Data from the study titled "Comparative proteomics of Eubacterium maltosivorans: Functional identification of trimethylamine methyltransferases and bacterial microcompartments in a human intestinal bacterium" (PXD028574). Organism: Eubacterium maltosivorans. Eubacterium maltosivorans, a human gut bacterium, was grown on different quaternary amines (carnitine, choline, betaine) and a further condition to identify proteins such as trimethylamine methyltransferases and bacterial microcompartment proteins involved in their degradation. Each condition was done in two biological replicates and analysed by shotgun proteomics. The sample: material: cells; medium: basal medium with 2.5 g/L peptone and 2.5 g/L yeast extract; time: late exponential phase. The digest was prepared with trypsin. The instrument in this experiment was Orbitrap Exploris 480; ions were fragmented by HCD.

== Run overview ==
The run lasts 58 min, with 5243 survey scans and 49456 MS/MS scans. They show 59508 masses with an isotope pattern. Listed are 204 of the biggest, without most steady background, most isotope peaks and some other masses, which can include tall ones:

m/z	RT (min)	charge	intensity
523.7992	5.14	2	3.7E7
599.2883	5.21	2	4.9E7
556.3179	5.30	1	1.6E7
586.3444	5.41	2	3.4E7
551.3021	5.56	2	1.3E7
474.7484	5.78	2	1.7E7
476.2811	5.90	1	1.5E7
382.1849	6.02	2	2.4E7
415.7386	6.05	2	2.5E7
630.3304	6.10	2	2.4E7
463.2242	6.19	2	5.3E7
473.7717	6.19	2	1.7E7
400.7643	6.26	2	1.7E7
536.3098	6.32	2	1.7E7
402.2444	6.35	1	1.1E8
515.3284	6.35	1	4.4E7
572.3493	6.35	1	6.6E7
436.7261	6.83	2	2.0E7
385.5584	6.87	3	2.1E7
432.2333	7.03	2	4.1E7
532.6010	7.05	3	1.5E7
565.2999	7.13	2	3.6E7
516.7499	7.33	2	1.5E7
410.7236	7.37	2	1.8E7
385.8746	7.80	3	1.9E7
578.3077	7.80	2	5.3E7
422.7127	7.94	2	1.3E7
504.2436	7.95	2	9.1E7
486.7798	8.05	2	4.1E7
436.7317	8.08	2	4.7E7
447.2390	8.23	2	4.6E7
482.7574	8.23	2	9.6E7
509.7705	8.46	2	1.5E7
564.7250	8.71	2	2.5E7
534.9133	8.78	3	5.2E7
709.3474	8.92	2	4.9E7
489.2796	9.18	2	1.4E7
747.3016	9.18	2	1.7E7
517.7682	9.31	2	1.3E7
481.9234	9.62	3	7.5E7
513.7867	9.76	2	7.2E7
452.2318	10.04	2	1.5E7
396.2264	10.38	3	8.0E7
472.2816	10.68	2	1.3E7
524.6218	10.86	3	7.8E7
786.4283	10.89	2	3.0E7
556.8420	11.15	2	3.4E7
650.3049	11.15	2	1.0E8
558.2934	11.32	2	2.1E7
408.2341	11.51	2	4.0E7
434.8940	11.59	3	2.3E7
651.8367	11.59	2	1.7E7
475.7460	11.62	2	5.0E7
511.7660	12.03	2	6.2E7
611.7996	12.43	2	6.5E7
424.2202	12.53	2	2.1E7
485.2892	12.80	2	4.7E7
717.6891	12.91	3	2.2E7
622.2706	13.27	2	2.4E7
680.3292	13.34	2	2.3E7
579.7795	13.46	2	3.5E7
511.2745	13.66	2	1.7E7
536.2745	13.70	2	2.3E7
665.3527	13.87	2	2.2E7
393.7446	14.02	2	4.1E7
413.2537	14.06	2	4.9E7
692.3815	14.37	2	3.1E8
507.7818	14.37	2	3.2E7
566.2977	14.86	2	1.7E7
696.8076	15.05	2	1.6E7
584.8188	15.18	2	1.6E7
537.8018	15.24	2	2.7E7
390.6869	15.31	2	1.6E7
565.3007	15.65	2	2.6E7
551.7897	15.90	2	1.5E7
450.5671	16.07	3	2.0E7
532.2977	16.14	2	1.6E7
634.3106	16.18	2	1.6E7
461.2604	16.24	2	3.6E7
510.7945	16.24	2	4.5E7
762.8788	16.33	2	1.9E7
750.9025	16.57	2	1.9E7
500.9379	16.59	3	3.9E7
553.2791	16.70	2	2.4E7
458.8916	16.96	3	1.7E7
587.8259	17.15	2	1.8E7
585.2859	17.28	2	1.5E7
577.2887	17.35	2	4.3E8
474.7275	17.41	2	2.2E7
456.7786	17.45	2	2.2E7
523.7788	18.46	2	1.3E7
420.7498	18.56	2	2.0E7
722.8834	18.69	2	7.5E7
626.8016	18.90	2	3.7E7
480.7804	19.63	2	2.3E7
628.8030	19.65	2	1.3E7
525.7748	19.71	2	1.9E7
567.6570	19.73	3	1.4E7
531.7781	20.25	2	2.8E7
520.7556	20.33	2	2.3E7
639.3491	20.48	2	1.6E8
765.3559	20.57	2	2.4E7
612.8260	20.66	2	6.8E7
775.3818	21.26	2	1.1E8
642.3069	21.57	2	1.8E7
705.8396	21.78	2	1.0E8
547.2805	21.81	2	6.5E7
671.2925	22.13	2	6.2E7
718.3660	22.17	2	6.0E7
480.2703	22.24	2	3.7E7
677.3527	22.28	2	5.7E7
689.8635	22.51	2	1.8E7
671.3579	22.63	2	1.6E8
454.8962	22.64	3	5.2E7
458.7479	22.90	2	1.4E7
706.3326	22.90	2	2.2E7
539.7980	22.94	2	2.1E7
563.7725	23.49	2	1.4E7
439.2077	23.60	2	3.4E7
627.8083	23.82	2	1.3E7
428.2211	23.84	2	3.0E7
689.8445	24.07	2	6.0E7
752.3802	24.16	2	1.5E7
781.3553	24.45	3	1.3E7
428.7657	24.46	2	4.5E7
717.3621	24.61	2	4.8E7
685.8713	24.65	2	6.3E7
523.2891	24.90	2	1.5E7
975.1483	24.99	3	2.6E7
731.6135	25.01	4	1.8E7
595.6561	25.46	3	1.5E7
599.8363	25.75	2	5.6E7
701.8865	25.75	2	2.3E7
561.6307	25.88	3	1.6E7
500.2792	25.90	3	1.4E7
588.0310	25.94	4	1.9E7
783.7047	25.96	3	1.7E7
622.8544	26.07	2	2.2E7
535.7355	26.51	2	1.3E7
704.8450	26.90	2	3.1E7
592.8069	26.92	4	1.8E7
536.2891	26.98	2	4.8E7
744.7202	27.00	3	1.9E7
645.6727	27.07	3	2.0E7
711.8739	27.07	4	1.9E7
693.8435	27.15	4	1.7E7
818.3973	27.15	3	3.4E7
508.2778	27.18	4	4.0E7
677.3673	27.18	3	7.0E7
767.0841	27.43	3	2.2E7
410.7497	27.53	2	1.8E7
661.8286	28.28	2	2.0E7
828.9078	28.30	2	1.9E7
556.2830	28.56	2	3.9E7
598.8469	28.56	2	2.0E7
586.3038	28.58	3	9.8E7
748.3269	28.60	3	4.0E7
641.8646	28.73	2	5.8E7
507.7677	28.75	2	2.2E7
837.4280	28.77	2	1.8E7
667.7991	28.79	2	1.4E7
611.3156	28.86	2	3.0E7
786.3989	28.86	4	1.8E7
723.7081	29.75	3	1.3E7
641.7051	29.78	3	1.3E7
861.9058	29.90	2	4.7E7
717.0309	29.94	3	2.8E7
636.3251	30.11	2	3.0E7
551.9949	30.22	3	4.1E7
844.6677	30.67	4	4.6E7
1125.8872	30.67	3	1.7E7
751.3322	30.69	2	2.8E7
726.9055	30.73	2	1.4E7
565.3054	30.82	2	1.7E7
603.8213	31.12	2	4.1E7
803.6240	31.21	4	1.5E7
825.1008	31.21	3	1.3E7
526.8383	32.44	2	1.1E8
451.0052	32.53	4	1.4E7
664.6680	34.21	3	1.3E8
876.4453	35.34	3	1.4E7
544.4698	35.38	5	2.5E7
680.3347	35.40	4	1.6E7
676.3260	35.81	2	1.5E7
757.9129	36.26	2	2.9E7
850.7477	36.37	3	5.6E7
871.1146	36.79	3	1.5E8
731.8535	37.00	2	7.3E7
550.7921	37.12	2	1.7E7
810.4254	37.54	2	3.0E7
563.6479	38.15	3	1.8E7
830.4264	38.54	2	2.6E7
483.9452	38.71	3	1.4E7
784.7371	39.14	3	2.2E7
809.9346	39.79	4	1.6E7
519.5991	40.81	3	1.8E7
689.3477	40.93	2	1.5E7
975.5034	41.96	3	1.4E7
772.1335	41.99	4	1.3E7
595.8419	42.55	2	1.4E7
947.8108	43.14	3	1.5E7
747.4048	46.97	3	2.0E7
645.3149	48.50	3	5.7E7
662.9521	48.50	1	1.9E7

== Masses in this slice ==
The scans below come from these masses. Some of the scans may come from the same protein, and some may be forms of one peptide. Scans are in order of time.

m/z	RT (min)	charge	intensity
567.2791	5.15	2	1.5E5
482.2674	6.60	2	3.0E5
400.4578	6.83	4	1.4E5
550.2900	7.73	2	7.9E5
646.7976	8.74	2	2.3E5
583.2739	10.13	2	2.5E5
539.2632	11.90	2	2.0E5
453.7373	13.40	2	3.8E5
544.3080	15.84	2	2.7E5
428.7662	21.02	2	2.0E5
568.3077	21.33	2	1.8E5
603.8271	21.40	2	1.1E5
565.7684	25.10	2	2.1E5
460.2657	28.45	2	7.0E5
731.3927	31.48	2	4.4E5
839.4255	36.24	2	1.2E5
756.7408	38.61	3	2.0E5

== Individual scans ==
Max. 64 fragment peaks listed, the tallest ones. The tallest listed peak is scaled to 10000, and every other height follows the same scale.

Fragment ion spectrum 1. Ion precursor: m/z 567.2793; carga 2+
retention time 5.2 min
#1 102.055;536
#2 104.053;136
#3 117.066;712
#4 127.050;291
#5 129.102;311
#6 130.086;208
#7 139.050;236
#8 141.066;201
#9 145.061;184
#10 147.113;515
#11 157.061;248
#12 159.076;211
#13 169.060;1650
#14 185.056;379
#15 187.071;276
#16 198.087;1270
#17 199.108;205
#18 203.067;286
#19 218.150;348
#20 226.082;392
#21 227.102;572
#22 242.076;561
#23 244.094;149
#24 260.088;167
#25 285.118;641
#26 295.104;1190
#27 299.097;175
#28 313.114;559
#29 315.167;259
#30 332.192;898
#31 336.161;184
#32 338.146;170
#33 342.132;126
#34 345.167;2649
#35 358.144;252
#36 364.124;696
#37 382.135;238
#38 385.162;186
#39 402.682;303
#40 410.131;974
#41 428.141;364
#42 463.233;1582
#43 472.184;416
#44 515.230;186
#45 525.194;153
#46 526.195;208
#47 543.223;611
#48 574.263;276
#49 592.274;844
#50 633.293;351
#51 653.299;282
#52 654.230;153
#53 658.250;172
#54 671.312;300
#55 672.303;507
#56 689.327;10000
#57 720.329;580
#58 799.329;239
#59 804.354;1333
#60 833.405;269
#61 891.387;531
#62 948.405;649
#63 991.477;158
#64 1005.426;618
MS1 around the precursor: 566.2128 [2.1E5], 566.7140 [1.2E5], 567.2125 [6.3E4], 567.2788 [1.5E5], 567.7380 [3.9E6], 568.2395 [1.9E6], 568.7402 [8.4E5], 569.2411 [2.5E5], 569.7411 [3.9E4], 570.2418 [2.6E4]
Annotated peaks: 633.293: y6, 720.329: y7 +S, 833.405: y8 +L, 991.477: y10 +GT, 102.055: immonium E
Candidate sequences:
* AAGTLSGGESQR, 60%
Protein: UvrABC system protein A (uvrA, A0A4V1GLW6), if the peptide is right
Probable second peptide in the scan: EGGSDPEMNAK (2+), giving 147.113: y1, 187.071: b2, 218.150: y2, 244.094: b3, 332.192: y3, 463.233: y4, 592.274: y5, 689.327: y6, 804.354: y7, 891.387: y8, 948.405: y9, 1005.426: y10

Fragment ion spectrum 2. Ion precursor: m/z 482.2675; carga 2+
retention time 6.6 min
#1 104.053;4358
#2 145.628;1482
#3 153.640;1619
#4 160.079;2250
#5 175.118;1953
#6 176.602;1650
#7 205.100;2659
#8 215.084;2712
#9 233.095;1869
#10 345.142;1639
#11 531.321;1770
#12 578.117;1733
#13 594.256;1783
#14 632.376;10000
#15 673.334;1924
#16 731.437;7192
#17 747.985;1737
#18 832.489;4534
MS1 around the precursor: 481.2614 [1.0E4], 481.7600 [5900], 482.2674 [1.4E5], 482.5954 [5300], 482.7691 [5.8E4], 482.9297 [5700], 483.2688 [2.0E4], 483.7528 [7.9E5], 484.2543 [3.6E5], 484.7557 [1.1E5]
Annotated peaks: 175.118: y1 +R, 531.321: y4 +EVK, 632.376: y5 +T, 731.437: y6 +V, 832.489: y7 +T, 233.095: b2 +MT, 215.084: b2-H2O, 205.100: a2, 104.053: immonium M
Candidate sequences:
* MTVTEVKR, 99%
Protein: DNA 3'-5' helicase (addA, A0A4P9CBD6)

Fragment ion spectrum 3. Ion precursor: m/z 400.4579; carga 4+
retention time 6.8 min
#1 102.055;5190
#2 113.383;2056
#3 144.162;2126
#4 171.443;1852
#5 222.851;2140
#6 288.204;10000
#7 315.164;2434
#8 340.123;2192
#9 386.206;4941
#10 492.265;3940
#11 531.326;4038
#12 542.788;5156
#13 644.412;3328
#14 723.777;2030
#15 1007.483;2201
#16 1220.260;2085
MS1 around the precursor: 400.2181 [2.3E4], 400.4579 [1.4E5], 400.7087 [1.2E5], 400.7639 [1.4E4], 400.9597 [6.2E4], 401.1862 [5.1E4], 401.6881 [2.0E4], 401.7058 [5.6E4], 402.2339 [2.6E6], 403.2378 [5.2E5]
Annotated peaks: 288.204: y2 +LR, 531.326: y4 +KD, 644.412: y5 +I, 492.265: y8(2+) +SDH, 542.788: y9(2+) +T, 315.164: b3 +KAD, 386.206: b4 +A, 340.123: int SDH, 102.055: immonium E
Candidate sequences:
* KADAETSDHIKDLR, 99%
Protein: DNA 3'-5' helicase (addA, A0A4P9CBD6)

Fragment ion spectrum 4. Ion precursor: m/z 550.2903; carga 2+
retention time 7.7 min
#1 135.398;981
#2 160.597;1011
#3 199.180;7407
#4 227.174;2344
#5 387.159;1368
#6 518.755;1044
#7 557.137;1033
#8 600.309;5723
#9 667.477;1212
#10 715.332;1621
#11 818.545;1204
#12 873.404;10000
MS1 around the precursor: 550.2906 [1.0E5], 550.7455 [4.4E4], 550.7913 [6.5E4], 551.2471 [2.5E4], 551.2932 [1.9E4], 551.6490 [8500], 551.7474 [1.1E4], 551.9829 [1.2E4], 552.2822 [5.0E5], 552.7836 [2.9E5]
Annotated peaks: 600.309: y6, 715.332: y7 +D, 873.404: y9 +SA, 227.174: b2 +LI, 199.180: a2
Candidate sequences:
* LISADPNGANK, 90%
Protein: Acetyl-CoA synthase subunit delta (CPZ25_018690, A0A4P9CEB2)

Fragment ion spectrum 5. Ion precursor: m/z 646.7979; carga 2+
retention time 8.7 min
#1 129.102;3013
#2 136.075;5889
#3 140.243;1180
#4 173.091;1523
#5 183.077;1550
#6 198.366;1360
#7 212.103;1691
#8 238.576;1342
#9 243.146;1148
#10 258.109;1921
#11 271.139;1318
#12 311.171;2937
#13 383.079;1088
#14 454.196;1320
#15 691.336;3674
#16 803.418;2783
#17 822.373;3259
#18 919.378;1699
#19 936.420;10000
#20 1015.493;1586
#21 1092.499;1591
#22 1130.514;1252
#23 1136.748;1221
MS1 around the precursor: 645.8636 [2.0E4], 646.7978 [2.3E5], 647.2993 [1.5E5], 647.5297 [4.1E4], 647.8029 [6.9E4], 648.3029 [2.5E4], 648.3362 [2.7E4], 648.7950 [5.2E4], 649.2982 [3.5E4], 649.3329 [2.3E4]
Annotated peaks: 691.336: y6, 822.373: y7 +M, 936.420: y8 +N, 1092.499: y10 +GV, 258.109: b3 +EAG, 919.378: y8-NH3, 183.077: b2-H2O, 454.196: b5-NH3, 173.091: a2, 271.139: int GVN
Candidate sequences:
* EAGVNMTENTAR, 90%
Protein: DNA ligase (ligA, A0A4P9CBK8)

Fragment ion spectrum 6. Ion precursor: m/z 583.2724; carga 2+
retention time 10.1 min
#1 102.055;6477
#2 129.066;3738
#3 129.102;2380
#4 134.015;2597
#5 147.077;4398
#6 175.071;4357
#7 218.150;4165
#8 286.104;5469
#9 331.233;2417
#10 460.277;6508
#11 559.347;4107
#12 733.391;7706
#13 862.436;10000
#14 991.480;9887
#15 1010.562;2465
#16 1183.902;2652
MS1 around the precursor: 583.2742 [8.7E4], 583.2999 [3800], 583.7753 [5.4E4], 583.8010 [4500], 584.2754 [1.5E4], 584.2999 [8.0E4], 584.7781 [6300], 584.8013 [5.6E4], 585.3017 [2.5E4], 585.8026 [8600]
Annotated peaks: 218.150: y2 +AK, 331.233: y3 +I, 460.277: y4 +E, 559.347: y5 +V, 733.391: y6 +C[+71.0371], 862.436: y7 +E, 991.480: y8 +E, 175.071: b2 +SS, 129.102: y1-H2O, 286.104: b3-H2O, 147.077: a2, 102.055: immonium E
Candidate sequences:
* SSEEC[+71.0371]VEIAK, 90%
Protein: Acetyl-CoA synthase subunit delta (CPZ25_018690, A0A4P9CEB2)

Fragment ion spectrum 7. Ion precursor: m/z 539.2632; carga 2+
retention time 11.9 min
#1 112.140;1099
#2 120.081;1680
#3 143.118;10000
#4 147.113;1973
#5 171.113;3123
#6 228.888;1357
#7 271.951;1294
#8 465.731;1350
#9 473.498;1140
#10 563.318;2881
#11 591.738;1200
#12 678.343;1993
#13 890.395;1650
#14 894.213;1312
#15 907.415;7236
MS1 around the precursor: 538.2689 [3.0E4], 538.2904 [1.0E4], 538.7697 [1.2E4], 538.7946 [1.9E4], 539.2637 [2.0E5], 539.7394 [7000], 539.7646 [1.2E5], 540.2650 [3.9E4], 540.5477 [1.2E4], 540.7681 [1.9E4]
Annotated peaks: 147.113: y1 +K, 563.318: y5, 678.343: y6 +D, 907.415: y8 +DN, 171.113: b2 +GL, 890.395: y8-NH3, 143.118: a2
Candidate sequences:
* GLDNDGPYVK, 90%
Protein: DNA 3'-5' helicase (addA, A0A4P9CBD6)

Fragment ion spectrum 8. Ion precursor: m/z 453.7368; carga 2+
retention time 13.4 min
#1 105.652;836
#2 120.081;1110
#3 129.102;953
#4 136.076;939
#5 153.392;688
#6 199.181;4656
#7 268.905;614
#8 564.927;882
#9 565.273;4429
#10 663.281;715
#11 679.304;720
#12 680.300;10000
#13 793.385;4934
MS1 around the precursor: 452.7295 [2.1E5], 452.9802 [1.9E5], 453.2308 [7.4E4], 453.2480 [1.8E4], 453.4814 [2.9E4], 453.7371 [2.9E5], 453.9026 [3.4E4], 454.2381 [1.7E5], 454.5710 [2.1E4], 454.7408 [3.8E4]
Annotated peaks: 565.273: y4, 680.300: y5 +D, 793.385: y6 +I, 663.281: y5-NH3, 199.181: a2, 120.081: immonium F
Candidate sequences:
* IIDNRFE, 99%
Protein: Phenylacetate-coenzyme A ligase (CPZ25_012405, A0A4P9C945)

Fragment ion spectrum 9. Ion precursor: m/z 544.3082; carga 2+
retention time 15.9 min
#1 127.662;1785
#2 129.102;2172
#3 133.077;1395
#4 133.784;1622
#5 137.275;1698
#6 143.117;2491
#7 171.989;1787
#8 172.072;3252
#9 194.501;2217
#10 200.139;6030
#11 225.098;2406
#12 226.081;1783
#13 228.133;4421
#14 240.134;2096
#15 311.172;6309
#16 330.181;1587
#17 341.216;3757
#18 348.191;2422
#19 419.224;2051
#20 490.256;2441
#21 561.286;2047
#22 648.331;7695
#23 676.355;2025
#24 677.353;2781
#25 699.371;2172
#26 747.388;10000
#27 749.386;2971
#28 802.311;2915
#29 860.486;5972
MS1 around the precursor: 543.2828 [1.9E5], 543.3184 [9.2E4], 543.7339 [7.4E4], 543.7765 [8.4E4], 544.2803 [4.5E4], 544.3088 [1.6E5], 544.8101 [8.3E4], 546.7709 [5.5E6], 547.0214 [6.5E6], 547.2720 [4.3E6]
Annotated peaks: 348.191: y4, 419.224: y5 +A, 490.256: y6 +A, 648.331: y8 +SA, 747.388: y9 +V, 860.486: y10 +L, 228.133: b2 +NL, 341.216: b3 +L, 129.102: y1-H2O, 330.181: y4-H2O, 200.139: a2
Candidate sequences:
* NLLVSAAAGSGK, 99%
Protein: DNA 3'-5' helicase (addA, A0A4P9CBD6)

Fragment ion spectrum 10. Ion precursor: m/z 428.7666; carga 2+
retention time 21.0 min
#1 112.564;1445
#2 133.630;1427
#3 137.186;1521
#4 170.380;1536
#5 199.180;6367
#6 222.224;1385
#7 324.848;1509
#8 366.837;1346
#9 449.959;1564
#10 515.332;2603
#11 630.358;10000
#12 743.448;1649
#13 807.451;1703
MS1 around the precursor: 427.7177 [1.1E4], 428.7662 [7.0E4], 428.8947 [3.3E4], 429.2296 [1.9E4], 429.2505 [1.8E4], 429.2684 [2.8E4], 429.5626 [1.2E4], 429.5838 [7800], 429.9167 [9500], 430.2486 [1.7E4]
Annotated peaks: 515.332: y4, 630.358: y5 +D, 743.448: y6 +I, 199.180: a2
Candidate sequences:
* LIDVLQR, 95%
Protein: UvrABC system protein A (uvrA, A0A4V1GLW6)

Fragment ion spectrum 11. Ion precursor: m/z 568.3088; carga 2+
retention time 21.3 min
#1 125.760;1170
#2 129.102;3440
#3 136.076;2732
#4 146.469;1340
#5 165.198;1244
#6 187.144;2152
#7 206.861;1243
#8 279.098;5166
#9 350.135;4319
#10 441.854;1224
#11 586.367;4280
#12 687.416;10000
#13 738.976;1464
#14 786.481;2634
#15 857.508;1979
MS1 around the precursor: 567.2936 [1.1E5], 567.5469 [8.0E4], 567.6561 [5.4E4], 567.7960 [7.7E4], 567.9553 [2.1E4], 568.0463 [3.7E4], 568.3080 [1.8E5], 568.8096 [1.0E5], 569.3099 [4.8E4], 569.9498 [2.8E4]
Annotated peaks: 586.367: y6, 687.416: y7 +T, 786.481: y8 +V, 279.098: b2 +YD, 350.135: b3 +A, 136.076: immonium Y
Candidate sequences:
* YDAVTGVAALR, 90%
Protein: Aminotransferase (CPZ25_008170, A0A4P9C7F4)

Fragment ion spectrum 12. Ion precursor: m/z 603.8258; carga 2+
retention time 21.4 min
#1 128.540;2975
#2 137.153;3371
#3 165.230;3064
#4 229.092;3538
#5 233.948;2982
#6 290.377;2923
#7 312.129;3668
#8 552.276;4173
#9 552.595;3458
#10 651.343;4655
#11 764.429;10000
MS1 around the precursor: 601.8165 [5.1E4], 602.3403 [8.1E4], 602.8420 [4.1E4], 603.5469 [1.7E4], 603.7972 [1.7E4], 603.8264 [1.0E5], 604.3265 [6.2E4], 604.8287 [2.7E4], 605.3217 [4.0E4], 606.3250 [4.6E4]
Annotated peaks: 552.276: y5, 651.343: y6 +V, 764.429: y7 +L, 229.092: b2 +NN, 312.129: b3-H2O
Candidate sequences:
* NNTILVNGFSK, 90%
Protein: Aminotransferase (CPZ25_008170, A0A4P9C7F4)

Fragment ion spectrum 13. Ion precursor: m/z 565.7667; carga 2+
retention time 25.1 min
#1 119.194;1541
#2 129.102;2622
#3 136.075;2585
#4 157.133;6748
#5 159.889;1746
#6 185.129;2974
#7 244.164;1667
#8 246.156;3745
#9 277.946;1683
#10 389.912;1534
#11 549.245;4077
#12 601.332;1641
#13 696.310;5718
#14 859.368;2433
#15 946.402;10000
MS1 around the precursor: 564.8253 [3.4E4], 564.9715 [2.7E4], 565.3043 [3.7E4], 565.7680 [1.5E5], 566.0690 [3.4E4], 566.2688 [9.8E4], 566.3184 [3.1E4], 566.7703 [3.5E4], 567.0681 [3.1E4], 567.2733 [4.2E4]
Annotated peaks: 246.156: y2 +AR, 549.245: y5 +GMD, 696.310: y6 +F, 859.368: y7 +Y, 946.402: y8 +S, 185.129: b2 +AL, 157.133: a2, 244.164: a3, 136.075: immonium Y
Candidate sequences:
* ALSYFGMDAR, 99%
Protein: DNA 3'-5' helicase (addA, A0A4P9CBD6)

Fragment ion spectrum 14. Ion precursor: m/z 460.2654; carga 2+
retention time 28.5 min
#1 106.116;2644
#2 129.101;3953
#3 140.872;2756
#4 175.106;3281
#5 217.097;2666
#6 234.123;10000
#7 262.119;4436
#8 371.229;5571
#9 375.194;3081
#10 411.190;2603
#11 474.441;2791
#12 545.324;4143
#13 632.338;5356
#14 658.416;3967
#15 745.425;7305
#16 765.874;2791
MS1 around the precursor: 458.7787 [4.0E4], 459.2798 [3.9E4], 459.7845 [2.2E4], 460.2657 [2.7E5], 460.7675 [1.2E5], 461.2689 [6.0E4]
Annotated peaks: 175.106: y2 +VG, 545.324: y5 +KEL, 658.416: y6 +I, 262.119: b2 +NF, 632.338: b5 +IKE, 745.425: b6 +L, 234.123: a2, 371.229: int IKE
Candidate sequences:
* NFIKELVG, 99%
Protein: Acetyl-CoA synthase subunit delta (CPZ25_018690, A0A4P9CEB2)

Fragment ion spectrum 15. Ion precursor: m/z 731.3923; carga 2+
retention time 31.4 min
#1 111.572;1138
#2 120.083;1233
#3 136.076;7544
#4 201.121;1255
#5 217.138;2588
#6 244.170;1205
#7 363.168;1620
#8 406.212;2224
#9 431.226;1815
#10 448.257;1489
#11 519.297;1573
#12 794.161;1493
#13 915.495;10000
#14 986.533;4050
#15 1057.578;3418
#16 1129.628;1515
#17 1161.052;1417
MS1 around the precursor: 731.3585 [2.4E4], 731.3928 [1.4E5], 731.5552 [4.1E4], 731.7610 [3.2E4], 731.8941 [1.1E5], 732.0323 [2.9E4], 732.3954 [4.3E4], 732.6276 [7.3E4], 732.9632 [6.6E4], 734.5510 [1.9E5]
Annotated peaks: 406.212: y4, 519.297: y5 +I, 915.495: y9, 986.533: y10 +A, 1057.578: y11 +A, 363.168: int GYAA, 136.076: immonium Y
Candidate sequences:
* LGYAAAPADIIAGMK, 90%
Protein: Aminotransferase (CPZ25_008170, A0A4P9C7F4)

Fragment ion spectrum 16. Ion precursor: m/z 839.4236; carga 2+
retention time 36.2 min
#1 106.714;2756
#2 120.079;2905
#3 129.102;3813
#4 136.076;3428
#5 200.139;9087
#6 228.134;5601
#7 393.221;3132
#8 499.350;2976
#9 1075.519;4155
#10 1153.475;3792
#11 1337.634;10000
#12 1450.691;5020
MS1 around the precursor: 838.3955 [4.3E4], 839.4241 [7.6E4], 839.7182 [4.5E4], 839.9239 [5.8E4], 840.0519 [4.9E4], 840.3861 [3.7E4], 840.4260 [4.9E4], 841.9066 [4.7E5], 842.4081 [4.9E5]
Annotated peaks: 1075.519: y9, 1337.634: y11 +DF, 1450.691: y12 +L, 228.134: b2 +NL, 200.139: a2, 120.079: immonium F
Candidate sequences:
* NLLDFNDLEQSTLR, 60%
Protein: DNA 3'-5' helicase (addA, A0A4P9CBD6), if the peptide is right

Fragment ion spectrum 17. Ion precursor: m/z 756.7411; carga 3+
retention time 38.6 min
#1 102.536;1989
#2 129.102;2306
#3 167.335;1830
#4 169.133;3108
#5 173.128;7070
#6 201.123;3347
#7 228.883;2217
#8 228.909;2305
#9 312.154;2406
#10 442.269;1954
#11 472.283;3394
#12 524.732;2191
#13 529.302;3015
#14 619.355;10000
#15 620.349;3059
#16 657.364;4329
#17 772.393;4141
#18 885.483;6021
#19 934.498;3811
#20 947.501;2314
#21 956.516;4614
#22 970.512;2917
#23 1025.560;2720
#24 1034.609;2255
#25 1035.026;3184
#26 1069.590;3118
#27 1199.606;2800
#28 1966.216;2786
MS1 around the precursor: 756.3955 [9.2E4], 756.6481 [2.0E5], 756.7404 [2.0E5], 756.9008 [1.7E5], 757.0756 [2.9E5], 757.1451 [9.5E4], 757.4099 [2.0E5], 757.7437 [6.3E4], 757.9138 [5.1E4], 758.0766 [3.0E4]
Annotated peaks: 442.269: y4, 529.302: y5 +S, 657.364: y6 +Q, 772.393: y7 +D, 885.483: y8 +I, 956.516: y9 +A, 1069.590: y10 +I, 201.123: b2 +SI, 1199.606: b11, 1025.560: y19-H2O(2+), 312.154: b3-H2O, 173.128: a2
Candidate sequences:
* SIEGLDEIDKVIAIDQSPIGR, 90%
Protein: UvrABC system protein A (uvrA, A0A4V1GLW6)

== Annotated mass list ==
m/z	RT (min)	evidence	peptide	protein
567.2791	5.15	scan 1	AAGTLSGGESQR (uncertain)	uvrA, if the peptide is right
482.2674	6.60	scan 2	MTVTEVKR	addA
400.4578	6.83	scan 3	KADAETSDHIKDLR	addA
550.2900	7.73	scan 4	LISADPNGANK	Acetyl-CoA synthase subunit delta (A0A4P9CEB2)
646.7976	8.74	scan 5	EAGVNMTENTAR	ligA
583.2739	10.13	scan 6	SSEEC[+71.0371]VEIAK	Acetyl-CoA synthase subunit delta (A0A4P9CEB2)
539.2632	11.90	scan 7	GLDNDGPYVK	addA
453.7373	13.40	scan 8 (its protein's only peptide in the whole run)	IIDNRFE	Phenylacetate-coenzyme A ligase (A0A4P9C945) (rests on one peptide)
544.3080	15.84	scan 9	NLLVSAAAGSGK	addA
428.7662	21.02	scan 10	LIDVLQR	uvrA
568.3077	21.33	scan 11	YDAVTGVAALR	Aminotransferase (A0A4P9C7F4)
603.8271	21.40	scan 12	NNTILVNGFSK	Aminotransferase (A0A4P9C7F4)
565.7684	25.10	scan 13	ALSYFGMDAR	addA
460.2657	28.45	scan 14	NFIKELVG	Acetyl-CoA synthase subunit delta (A0A4P9CEB2)
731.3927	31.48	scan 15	LGYAAAPADIIAGMK	Aminotransferase (A0A4P9C7F4)
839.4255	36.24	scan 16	NLLDFNDLEQSTLR (uncertain)	addA, if the peptide is right
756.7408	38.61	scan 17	SIEGLDEIDKVIAIDQSPIGR	uvrA

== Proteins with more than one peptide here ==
- Scans 2, 3, 7, 9 and 13: 5 peptides of DNA 3'-5' helicase (addA, A0A4P9CBD6). These scans cover residues 17-28, 196-205, 289-302, 493-502 and 972-979 of its 1190 residues. Scan 16 may belong here too.
- Scans 4, 6 and 14: 3 peptides of Acetyl-CoA synthase subunit delta (CPZ25_018690, A0A4P9CEB2). These scans cover residues 93-113 and 304-311 of its 311 residues.
- Scans 10 and 17: 2 peptides of UvrABC system protein A (uvrA, A0A4V1GLW6). These scans cover residues 669-689 and 865-871 of its 941 residues. Scan 1 may belong here too.
- Scans 11, 12 and 15: 3 peptides of Aminotransferase (CPZ25_008170, A0A4P9C7F4). These scans cover residues 65-75, 229-239 and 248-262 of its 399 residues.